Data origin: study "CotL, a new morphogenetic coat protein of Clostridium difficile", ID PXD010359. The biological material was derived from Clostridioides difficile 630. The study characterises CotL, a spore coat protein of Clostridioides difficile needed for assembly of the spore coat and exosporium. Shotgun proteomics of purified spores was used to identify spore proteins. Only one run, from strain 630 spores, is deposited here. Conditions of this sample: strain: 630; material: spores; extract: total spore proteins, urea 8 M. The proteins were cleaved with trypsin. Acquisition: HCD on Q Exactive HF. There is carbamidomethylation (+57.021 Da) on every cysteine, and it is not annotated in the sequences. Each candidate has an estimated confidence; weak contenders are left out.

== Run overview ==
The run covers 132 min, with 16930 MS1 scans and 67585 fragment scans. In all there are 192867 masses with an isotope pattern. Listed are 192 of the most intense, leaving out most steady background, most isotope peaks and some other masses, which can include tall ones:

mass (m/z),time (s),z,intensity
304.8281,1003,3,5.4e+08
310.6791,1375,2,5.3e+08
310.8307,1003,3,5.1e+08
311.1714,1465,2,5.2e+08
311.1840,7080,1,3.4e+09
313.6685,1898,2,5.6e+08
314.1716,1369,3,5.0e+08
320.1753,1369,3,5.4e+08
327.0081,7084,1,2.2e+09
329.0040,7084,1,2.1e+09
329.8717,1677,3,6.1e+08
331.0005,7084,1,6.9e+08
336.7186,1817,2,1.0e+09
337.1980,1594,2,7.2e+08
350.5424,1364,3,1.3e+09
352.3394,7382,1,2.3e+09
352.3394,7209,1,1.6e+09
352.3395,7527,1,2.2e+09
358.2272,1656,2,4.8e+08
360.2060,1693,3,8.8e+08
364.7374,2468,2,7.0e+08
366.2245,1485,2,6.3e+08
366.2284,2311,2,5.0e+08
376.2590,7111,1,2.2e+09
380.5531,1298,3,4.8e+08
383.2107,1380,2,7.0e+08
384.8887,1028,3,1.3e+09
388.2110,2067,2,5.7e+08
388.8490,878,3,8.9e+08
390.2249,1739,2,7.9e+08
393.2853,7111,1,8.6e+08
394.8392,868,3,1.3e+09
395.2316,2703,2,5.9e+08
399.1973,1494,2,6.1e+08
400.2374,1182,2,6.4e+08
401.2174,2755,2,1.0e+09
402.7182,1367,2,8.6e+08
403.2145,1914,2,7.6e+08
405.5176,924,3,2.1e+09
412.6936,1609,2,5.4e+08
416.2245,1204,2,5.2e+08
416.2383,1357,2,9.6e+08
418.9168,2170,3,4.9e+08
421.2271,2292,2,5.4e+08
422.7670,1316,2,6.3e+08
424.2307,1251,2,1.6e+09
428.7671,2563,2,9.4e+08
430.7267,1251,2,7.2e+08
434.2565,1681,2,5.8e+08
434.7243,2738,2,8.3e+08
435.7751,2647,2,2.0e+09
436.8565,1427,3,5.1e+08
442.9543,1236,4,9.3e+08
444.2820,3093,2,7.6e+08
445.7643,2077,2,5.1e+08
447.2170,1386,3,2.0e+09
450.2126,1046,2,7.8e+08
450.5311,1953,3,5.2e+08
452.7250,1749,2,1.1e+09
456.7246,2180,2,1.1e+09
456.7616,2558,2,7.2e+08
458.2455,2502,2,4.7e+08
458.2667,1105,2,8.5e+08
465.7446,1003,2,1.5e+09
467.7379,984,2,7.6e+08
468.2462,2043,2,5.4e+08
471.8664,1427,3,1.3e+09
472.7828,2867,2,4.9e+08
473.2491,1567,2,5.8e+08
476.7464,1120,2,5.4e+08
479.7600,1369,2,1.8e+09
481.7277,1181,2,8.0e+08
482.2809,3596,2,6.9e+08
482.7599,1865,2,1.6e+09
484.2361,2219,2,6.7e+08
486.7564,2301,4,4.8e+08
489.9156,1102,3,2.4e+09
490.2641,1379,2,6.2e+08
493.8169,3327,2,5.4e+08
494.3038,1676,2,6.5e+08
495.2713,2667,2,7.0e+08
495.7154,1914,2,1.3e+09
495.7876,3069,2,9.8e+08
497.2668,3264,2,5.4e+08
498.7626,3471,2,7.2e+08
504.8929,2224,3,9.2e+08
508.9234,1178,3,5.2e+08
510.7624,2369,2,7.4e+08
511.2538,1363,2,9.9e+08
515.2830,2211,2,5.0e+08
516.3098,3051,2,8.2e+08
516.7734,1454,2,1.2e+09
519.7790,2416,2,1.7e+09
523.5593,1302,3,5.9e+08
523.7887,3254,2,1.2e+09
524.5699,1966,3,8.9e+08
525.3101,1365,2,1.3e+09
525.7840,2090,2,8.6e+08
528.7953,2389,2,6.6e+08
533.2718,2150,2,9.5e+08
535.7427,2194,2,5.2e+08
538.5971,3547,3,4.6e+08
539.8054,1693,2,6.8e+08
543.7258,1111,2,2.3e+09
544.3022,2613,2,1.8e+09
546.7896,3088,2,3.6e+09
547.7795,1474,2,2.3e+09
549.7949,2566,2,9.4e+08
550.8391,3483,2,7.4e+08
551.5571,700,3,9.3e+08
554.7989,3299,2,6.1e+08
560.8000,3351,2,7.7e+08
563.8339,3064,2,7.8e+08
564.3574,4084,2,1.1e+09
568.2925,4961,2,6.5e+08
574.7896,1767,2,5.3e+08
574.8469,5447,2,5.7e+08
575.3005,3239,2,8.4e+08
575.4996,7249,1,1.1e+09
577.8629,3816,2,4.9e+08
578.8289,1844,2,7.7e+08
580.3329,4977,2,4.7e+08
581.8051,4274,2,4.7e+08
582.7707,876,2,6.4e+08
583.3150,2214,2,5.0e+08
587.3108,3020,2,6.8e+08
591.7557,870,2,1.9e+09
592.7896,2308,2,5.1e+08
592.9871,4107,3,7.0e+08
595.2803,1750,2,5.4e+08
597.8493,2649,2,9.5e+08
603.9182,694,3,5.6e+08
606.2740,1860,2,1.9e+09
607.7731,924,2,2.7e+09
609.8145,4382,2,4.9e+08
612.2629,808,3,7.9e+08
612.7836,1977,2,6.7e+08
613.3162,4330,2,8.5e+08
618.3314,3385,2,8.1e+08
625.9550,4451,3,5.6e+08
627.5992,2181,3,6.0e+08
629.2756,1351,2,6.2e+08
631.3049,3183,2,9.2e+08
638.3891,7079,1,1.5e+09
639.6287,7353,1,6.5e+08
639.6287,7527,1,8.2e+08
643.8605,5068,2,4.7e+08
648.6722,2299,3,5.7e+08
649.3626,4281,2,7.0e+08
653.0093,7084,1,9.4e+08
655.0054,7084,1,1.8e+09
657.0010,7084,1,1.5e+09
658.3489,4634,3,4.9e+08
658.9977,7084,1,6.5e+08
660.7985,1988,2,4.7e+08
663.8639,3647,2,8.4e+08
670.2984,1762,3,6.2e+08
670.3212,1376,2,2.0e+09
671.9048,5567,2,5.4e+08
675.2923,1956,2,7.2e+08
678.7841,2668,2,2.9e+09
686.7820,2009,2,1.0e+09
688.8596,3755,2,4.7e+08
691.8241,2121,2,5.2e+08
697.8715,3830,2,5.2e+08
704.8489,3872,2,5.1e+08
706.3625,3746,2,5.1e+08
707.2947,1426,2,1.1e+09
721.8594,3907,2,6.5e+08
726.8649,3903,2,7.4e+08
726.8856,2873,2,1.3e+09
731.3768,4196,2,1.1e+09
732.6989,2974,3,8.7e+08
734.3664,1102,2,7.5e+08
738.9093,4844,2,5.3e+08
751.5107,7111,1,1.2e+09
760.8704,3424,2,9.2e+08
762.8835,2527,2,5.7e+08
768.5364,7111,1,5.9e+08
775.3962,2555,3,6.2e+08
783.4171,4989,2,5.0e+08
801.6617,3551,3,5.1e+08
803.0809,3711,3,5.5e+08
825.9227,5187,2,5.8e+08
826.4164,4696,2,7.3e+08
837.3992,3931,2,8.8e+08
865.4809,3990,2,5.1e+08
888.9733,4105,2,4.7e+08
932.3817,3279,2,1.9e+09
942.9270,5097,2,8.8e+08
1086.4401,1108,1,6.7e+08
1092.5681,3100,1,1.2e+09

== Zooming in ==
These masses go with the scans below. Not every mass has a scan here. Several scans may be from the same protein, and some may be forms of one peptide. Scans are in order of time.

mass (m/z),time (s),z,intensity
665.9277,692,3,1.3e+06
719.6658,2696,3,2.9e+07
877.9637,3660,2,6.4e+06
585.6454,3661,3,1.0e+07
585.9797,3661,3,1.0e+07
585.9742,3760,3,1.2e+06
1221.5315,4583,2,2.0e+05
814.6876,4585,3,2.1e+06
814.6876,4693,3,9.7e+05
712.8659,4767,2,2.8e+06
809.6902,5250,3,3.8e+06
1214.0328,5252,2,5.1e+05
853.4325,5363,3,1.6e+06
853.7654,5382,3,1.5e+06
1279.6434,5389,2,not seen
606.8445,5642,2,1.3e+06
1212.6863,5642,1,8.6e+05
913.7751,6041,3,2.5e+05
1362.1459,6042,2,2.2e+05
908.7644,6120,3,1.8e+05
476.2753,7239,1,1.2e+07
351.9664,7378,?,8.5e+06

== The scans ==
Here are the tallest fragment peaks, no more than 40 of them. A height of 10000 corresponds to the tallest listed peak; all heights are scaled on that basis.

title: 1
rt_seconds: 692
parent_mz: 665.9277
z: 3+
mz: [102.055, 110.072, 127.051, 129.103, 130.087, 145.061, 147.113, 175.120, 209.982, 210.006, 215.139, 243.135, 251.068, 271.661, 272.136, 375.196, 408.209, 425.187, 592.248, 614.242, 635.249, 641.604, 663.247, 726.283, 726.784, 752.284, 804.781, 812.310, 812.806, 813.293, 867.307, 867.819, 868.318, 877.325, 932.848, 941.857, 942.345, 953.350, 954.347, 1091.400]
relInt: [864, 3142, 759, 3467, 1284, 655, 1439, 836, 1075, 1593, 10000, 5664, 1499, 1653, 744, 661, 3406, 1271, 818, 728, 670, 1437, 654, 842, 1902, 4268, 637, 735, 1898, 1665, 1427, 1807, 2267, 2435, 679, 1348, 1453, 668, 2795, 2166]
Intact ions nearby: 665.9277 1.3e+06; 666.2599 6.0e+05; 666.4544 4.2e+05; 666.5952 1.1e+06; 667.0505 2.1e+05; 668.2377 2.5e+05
First choice: LEEGDSHHHSN[Deamidated]CGCGGNK - confident
Fragment matches: 102.055 -> imm. E, 110.072 -> imm. H, 129.103 -> y1-H2O, 130.087 -> y1-NH3, 147.113 -> y1, 215.139 -> a2, 243.135 -> b2, 375.196 -> y4, 592.248 -> y6, 614.242 -> b11-NH3++, 726.784 -> y13++, 752.284 -> y7, 812.806 -> y15++, 867.307 -> y8, 868.318 -> b16++, 877.325 -> y16++, 932.848 -> y17-H2O++, 941.857 -> y17++, 954.347 -> y9, 1091.400 -> y10

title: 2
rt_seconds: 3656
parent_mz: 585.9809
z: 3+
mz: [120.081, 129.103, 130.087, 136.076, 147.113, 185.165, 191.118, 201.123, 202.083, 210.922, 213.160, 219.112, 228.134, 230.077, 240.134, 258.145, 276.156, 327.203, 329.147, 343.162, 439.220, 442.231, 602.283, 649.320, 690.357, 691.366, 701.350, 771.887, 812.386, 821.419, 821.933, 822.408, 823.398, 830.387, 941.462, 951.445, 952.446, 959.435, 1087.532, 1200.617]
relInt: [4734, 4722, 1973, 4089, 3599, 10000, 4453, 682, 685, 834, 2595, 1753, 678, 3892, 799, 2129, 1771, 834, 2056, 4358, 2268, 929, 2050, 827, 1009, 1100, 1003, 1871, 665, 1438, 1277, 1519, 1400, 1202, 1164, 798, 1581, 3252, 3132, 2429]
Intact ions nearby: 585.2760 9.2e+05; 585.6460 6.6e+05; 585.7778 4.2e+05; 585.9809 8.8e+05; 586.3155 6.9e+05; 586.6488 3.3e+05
First choice: IVNDILKEEVYYEK selected as M+1 - confident
Fragment matches: 129.103 -> y1-H2O, 130.087 -> y1-NH3, 136.076 -> imm. Y, 147.113 -> y1, 185.165 -> a2, 202.083 -> internal-ND-CO, 213.160 -> b2, 230.077 -> internal-ND, 258.145 -> y2-H2O, 276.156 -> y2, 327.203 -> b3, 329.147 -> internal-VND, 343.162 -> internal-NDI, 439.220 -> y3, 442.231 -> b4, 602.283 -> y4, 701.350 -> y5, 771.887 -> y12++, 812.386 -> y6-H2O, 821.419 -> y13++, 830.387 -> y6, 959.435 -> y7, 1087.532 -> y8, 1200.617 -> y9

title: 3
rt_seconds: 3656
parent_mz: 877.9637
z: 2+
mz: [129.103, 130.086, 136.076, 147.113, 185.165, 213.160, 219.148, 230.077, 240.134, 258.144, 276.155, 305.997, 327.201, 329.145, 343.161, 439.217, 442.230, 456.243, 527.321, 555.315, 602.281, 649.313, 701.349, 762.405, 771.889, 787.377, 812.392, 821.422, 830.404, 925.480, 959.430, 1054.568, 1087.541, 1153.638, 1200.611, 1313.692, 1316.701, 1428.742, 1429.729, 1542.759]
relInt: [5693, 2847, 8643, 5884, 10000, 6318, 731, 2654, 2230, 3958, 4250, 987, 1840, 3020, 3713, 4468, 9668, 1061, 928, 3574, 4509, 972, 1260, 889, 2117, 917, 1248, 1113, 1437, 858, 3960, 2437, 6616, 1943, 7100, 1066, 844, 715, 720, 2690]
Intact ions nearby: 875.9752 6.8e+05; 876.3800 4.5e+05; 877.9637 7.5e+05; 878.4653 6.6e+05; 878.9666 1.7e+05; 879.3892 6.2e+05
First choice: IVNDILKEEVYYEK - confident
Fragment matches: 129.103 -> y1-H2O, 130.086 -> y1-NH3, 136.076 -> imm. Y, 147.113 -> y1, 185.165 -> a2, 213.160 -> b2, 230.077 -> internal-ND, 258.144 -> y2-H2O, 276.155 -> y2, 327.201 -> b3, 329.145 -> internal-VND, 343.161 -> internal-NDI, 439.217 -> y3, 442.230 -> b4, 456.243 -> internal-NDIL, 527.321 -> a5, 555.315 -> b5, 602.281 -> y4, 701.349 -> y5, 771.889 -> y12++, 812.392 -> y6-H2O, 821.422 -> y13++, 830.404 -> y6, 959.430 -> y7, 1054.568 -> b9, 1087.541 -> y8, 1153.638 -> b10, 1200.611 -> y9, 1313.692 -> y10, 1316.701 -> b11, 1428.742 -> y11, 1542.759 -> y12

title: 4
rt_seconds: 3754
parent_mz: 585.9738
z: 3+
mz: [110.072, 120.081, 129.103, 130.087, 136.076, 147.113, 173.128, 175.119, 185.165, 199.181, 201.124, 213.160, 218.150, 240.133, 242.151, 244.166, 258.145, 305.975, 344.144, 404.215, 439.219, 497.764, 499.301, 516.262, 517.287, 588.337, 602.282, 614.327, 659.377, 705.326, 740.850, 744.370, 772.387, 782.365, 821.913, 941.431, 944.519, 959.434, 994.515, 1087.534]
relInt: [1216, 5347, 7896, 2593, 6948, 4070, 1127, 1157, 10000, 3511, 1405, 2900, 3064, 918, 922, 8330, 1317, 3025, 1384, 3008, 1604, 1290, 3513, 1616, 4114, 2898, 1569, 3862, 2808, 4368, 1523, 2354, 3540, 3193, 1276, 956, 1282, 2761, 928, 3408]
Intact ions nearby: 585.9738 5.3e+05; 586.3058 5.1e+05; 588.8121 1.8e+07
Compared with scan 3, this peptide measures about 0.99 Da heavier. Recurring here: scan 3's b2, y1, y3, y4, y7 and y8. Moved by the same mass, divided by the ion's charge: that scan's y12++ to 772.387, y13++ to 821.913.
First choice: IVN[Deamidated]DILKEEVYYEK - probable
Fragment matches: 129.103 -> y1-H2O, 130.087 -> y1-NH3, 136.076 -> imm. Y, 147.113 -> y1, 185.165 -> a2, 213.160 -> b2, 258.145 -> y2-H2O, 344.144 -> internal-N[Deamidated]DI, 439.219 -> y3, 602.282 -> y4, 772.387 -> y12++, 821.913 -> y13++, 941.431 -> y7-H2O, 959.434 -> y7, 1087.534 -> y8

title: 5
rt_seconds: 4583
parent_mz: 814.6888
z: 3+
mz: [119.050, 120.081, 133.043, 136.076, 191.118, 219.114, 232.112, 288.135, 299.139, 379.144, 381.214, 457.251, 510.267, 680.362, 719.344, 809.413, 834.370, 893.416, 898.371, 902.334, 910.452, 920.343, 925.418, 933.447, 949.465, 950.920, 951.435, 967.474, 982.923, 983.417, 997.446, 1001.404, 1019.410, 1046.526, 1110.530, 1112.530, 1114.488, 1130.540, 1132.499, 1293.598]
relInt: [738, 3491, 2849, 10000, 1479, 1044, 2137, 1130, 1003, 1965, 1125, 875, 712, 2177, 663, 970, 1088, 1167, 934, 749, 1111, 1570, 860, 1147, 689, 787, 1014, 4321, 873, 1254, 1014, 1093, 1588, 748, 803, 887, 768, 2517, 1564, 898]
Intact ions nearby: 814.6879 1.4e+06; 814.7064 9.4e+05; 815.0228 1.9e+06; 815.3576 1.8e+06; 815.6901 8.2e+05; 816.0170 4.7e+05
First choice: FACVDGPEFDGHLVDFDQAM[Oxidation]R - probable
Fragment matches: 120.081 -> imm. F, 133.043 -> imm. C(cam), 191.118 -> a2, 219.114 -> b2, 379.144 -> b3, 457.251 -> y4-CH4SO, 719.344 -> y6-CH4SO, 893.416 -> y16-CH4SO++, 898.371 -> y7, 925.418 -> y16++, 933.447 -> y8-CH4SO, 982.923 -> y17++, 983.417 -> y17++ isotope, 997.446 -> y8, 1046.526 -> y9-CH4SO, 1110.530 -> y9

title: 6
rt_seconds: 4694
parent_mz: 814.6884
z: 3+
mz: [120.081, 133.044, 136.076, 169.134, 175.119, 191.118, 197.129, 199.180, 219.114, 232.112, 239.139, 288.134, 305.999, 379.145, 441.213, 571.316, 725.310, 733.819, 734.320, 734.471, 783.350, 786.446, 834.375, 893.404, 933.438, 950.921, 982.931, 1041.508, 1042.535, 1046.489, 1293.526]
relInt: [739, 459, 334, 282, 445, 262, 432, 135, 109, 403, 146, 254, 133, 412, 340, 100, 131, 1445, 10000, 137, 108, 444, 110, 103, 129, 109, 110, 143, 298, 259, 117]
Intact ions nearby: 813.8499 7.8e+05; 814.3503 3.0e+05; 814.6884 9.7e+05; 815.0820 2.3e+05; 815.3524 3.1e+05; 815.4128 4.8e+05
The same precursor as scan 5, but 2 min later. Shared peaks include that scan's b2, b3 and y17++.
First choice: FACVDGPEFDGHLVDFDQAM[Oxidation]R - probable
Fragment matches: 120.081 -> imm. F, 133.044 -> imm. C(cam), 175.119 -> y1, 191.118 -> a2, 219.114 -> b2, 379.145 -> b3, 783.350 -> y6, 834.375 -> y7-CH4SO, 982.931 -> y17++

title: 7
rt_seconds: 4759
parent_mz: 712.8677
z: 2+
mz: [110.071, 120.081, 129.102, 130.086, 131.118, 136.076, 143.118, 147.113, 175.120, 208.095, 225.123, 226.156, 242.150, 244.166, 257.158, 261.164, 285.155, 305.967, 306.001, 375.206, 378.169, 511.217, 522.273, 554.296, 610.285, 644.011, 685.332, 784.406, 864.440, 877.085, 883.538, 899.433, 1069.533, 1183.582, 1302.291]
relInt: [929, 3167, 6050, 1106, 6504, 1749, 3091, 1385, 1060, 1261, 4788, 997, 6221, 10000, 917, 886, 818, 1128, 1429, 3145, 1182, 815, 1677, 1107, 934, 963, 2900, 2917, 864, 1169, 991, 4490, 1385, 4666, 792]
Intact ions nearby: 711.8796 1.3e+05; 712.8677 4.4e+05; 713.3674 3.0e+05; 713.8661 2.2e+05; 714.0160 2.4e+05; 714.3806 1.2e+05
First choice: LQNGLDVYFMPK - confident
Fragment matches: 120.081 -> imm. F, 129.102 -> y1-H2O, 130.086 -> y1-NH3, 136.076 -> imm. Y, 147.113 -> y1, 225.123 -> b2-NH3, 226.156 -> y2-H2O, 242.150 -> b2, 244.166 -> y2, 285.155 -> internal-NGL, 375.206 -> y3, 522.273 -> y4, 685.332 -> y5, 784.406 -> y6, 899.433 -> y7, 1069.533 -> y9, 1183.582 -> y10

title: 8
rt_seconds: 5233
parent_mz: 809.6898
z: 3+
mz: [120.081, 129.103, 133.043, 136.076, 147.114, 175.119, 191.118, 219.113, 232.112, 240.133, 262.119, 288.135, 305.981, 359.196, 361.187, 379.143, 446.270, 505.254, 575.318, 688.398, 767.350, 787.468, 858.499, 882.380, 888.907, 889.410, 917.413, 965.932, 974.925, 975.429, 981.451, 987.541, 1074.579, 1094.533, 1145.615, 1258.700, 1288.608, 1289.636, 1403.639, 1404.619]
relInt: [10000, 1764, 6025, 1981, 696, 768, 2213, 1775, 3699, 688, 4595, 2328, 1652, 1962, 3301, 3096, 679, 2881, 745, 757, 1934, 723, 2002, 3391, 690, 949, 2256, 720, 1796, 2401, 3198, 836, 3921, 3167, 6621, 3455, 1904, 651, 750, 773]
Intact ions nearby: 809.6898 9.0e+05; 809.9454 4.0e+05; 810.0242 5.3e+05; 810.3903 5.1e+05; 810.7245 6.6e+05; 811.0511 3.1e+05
First choice: FACVDGPEFDGHLVDFDQAMR selected as M+1 - confident
Fragment matches: 120.081 -> imm. F, 133.043 -> imm. C(cam), 175.119 -> y1, 191.118 -> a2, 219.113 -> b2, 379.143 -> b3, 505.254 -> y4, 767.350 -> y6, 882.380 -> y7, 888.907 -> y15++, 889.410 -> y15++ isotope, 917.413 -> y16++, 965.932 -> y17-H2O++, 974.925 -> y17++, 975.429 -> y17++ isotope, 981.451 -> y8, 1094.533 -> y9, 1288.608 -> y11, 1403.639 -> y12

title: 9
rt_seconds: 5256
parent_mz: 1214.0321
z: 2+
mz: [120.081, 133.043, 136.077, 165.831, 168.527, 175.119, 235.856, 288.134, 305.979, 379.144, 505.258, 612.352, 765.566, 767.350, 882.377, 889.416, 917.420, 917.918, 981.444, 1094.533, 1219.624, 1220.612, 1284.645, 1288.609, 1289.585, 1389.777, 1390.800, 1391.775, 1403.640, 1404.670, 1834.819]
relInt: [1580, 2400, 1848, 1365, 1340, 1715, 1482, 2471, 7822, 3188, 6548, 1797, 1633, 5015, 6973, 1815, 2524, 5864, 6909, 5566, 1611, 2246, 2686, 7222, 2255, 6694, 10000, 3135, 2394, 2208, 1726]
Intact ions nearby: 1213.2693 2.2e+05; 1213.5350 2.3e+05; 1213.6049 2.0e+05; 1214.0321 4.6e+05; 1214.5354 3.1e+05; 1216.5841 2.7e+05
First choice: FACVDGPEFDGHLVDFDQAMR selected as M+1 - confident
Fragment matches: 120.081 -> imm. F, 133.043 -> imm. C(cam), 175.119 -> y1, 379.144 -> b3, 505.258 -> y4, 767.350 -> y6, 882.377 -> y7, 917.420 -> y16++, 917.918 -> y16++ isotope, 981.444 -> y8, 1094.533 -> y9, 1288.609 -> y11, 1403.640 -> y12

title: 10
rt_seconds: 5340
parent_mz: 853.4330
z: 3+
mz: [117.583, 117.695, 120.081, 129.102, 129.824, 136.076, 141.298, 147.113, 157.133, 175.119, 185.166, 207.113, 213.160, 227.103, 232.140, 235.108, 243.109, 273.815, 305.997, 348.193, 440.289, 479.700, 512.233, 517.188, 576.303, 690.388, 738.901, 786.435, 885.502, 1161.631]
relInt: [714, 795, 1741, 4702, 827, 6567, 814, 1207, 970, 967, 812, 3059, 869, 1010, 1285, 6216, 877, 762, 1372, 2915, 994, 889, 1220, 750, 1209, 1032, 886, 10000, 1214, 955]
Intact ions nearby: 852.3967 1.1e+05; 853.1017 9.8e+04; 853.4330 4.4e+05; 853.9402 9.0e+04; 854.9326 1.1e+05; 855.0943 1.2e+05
First choice: YAILATNYGSNDLEFVPIGEDKK selected as M+1 - possible; or YAILATNYGSNDLEFVPLGEDKK selected as M+1 - possible
Leucine and isoleucine cannot be told apart here.
Fragment matches for the leading candidate: 120.081 -> imm. F, 129.102 -> y1-H2O, 136.076 -> imm. Y, 147.113 -> y1, 207.113 -> a2, 235.108 -> b2, 348.193 -> b3, 512.233 -> internal-PIGED, 576.303 -> y5, 786.435 -> y7, 885.502 -> y8, 1161.631 -> y10

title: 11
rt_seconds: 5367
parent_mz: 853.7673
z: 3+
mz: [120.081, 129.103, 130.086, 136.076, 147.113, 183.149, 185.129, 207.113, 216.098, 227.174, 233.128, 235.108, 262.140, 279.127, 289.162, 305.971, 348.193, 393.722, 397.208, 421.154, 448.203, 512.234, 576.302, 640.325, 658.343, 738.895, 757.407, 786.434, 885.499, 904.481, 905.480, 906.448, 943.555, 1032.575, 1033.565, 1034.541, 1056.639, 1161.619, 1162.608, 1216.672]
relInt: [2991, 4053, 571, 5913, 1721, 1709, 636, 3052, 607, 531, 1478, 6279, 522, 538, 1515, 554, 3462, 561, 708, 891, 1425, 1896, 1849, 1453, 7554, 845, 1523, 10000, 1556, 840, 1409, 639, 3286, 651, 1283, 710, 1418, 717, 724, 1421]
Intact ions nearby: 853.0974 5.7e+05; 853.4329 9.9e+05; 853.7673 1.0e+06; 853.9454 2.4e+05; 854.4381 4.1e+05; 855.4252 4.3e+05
First choice: YAILATNYGSNDLEFVPIGEDKK selected as M+2 - possible; or YAILATNYGSNDLEFVPLGEDKK selected as M+2 - possible
Leucine and isoleucine cannot be told apart here.
Fragment matches for the leading candidate: 120.081 -> imm. F, 129.103 -> y1-H2O, 130.086 -> y1-NH3, 136.076 -> imm. Y, 147.113 -> y1, 185.129 -> internal-AI, 207.113 -> a2, 216.098 -> internal-TN, 227.174 -> internal-IL, 235.108 -> b2, 348.193 -> b3, 393.722 -> y7++, 397.208 -> internal-PIGE, 512.234 -> internal-PIGED, 576.302 -> y5, 786.434 -> y7, 885.499 -> y8, 1032.575 -> y9, 1161.619 -> y10

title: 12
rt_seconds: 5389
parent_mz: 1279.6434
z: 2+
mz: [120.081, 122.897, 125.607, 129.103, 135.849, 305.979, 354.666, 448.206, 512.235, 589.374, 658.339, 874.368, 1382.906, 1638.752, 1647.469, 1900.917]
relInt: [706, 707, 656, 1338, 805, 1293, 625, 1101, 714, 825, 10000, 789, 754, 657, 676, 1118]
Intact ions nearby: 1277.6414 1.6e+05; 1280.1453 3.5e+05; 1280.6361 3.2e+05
First choice: KYAILATNYGSNDLEFVPIGEDK selected as M+1 - unlikely; or KYAILATNYGSNDLEFVPLGEDK selected as M+1 - unlikely
Leucine and isoleucine cannot be told apart here.
Fragment matches for the leading candidate: 120.081 -> imm. F, 129.103 -> y1-H2O, 448.206 -> y4, 512.235 -> internal-PIGED, 589.374 -> b5, 658.339 -> y6

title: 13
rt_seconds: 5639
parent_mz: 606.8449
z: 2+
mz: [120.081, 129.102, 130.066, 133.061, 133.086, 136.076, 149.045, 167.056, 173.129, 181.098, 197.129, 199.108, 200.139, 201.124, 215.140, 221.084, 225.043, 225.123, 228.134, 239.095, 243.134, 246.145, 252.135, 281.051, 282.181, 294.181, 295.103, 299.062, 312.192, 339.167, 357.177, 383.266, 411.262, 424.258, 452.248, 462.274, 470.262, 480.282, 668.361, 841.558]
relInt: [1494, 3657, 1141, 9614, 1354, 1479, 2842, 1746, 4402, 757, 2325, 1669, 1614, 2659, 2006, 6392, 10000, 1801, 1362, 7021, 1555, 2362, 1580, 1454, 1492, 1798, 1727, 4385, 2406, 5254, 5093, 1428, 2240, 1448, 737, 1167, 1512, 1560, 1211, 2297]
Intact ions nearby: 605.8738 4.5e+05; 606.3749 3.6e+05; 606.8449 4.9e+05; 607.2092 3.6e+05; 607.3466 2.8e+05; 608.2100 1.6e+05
First choice: ELNIPTIVSLN - confident
Fragment matches: 133.061 -> y1, 215.140 -> a2, 225.123 -> b2-H2O, 228.134 -> y2-H2O, 243.134 -> b2, 246.145 -> y2, 294.181 -> internal-IPT-H2O, 312.192 -> internal-IPT, 339.167 -> b3-H2O, 357.177 -> b3, 411.262 -> internal-PTIV, 452.248 -> b4-H2O, 470.262 -> b4, 668.361 -> b6

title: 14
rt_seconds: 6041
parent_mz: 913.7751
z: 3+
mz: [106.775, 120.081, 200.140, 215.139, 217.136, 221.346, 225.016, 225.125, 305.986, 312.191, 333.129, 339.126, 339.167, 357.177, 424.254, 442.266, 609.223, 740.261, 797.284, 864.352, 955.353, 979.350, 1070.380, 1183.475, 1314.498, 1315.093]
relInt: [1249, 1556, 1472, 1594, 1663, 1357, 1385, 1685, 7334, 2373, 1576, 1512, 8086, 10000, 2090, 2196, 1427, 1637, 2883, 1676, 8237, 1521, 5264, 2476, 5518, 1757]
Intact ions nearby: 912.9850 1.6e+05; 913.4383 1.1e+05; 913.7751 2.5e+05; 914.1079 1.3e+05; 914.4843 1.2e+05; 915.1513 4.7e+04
First choice: ELNIPTIVSLNTIM[Oxidation]IDGTGMCGGCR selected as M+1 - probable
Fragment matches: 215.139 -> a2, 225.125 -> b2-H2O, 312.191 -> internal-IPT, 339.167 -> b3-H2O, 357.177 -> b3, 442.266 -> internal-LNTI, 609.223 -> y5, 740.261 -> y6, 797.284 -> y7, 955.353 -> y9, 1070.380 -> y10

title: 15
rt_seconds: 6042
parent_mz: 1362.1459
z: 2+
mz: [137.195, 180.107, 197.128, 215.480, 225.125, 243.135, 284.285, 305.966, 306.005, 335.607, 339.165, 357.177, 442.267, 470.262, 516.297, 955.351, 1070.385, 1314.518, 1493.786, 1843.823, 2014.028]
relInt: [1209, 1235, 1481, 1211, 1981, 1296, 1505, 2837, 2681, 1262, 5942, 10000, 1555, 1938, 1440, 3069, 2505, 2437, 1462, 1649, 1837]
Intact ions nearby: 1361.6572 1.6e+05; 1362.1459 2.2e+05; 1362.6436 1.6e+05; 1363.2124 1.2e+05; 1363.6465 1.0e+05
Compared with scan 13, this peptide measures about 1510.60 Da heavier. The peaks in common include scan 13's b2, b3 and b4.
First choice: ELNIPTIVSLN[Deamidated]TIMIDGTGMCGGCR - probable; or ELNIPTIVSLNTIMIDGTGMCGGCR selected as M+1 - unlikely
A deamidated peptide is hard to tell from a heavier isotope of the unmodified one.
Fragment matches for the leading candidate: 225.125 -> b2-H2O, 243.135 -> b2, 339.165 -> b3-H2O, 357.177 -> b3, 442.267 -> a4, 470.262 -> b4, 955.351 -> y9, 1070.385 -> y10, 1314.518 -> y12

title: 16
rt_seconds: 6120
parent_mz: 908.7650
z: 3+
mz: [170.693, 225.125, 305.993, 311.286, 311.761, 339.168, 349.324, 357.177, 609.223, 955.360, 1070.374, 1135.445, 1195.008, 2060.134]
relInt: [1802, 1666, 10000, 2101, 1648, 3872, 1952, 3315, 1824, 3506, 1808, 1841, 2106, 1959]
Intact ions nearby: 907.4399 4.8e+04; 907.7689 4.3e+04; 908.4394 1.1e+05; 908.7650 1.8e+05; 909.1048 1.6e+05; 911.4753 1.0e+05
First choice: ELNIPTIVSLN[Deamidated]TIMIDGTGMCGGCR selected as M+1 - possible
Fragment matches: 225.125 -> b2-H2O, 339.168 -> b3-H2O, 357.177 -> b3, 609.223 -> y5, 955.360 -> y9, 1070.374 -> y10

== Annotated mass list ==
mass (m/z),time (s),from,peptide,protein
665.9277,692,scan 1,LEEGDSHHHSN[Deamidated]CGCGGNK,Ferredoxin--NADP(+) reductase subunit alpha (Q18C55)
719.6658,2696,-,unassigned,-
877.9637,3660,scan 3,IVNDILKEEVYYEK,"Peptidase, M16 family (Q182Z3)"
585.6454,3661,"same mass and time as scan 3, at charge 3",IVNDILKEEVYYEK,"Peptidase, M16 family (Q182Z3)"
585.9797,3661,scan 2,IVNDILKEEVYYEK selected as M+1,"Peptidase, M16 family (Q182Z3)"
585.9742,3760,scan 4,IVN[Deamidated]DILKEEVYYEK,"Peptidase, M16 family (Q182Z3)"
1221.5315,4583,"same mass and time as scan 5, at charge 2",FACVDGPEFDGHLVDFDQAM[Oxidation]R,Ferredoxin--NADP(+) reductase subunit alpha (Q18C55)
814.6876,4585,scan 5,FACVDGPEFDGHLVDFDQAM[Oxidation]R,Ferredoxin--NADP(+) reductase subunit alpha (Q18C55)
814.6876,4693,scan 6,FACVDGPEFDGHLVDFDQAM[Oxidation]R,Ferredoxin--NADP(+) reductase subunit alpha (Q18C55)
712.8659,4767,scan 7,LQNGLDVYFMPK,"Peptidase, M16 family (Q182Z3)"
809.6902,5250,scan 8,FACVDGPEFDGHLVDFDQAMR selected as M+1,Ferredoxin--NADP(+) reductase subunit alpha (Q18C55)
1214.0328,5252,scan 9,FACVDGPEFDGHLVDFDQAMR selected as M+1,Ferredoxin--NADP(+) reductase subunit alpha (Q18C55)
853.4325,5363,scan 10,YAILATNYGSNDLEFVPIGEDKK selected as M+1 (I or L uncertain),"Peptidase, M16 family (Q182Z3)"
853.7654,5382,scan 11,YAILATNYGSNDLEFVPIGEDKK selected as M+2 (I or L uncertain),"Peptidase, M16 family (Q182Z3)"
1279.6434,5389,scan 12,KYAILATNYGSNDLEFVPIGEDK selected as M+1 (only a guess),"Peptidase, M16 family (Q182Z3), if the peptide is right"
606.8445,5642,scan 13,ELNIPTIVSLN,Ferredoxin--NADP(+) reductase subunit alpha (Q18C55)
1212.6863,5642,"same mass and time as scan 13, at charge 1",ELNIPTIVSLN,Ferredoxin--NADP(+) reductase subunit alpha (Q18C55)
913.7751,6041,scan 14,ELNIPTIVSLNTIM[Oxidation]IDGTGMCGGCR selected as M+1,Ferredoxin--NADP(+) reductase subunit alpha (Q18C55)
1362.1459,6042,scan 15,ELNIPTIVSLN[Deamidated]TIMIDGTGMCGGCR,Ferredoxin--NADP(+) reductase subunit alpha (Q18C55)
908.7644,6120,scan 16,ELNIPTIVSLN[Deamidated]TIMIDGTGMCGGCR selected as M+1 (uncertain),"Ferredoxin--NADP(+) reductase subunit alpha (Q18C55), if the peptide is right"
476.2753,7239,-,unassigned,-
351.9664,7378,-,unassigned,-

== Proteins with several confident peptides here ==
- Scans 1, 5, 6, 8, 9, 13, 14 and 15: 4 peptides of Ferredoxin--NADP(+) reductase subunit alpha (CD630_15360, Q18C55). These scans cover residues 211-235, 244-264 and 280-297 of its 297 residues. Scan 16 may belong here too.
- Scans 2, 3, 4, 7, 10 and 11: 3 peptides of Peptidase, M16 family (CD630_26600, Q182Z3). These scans cover residues 4-29 and 36-58 of its 428 residues. Scan 12 may belong here too.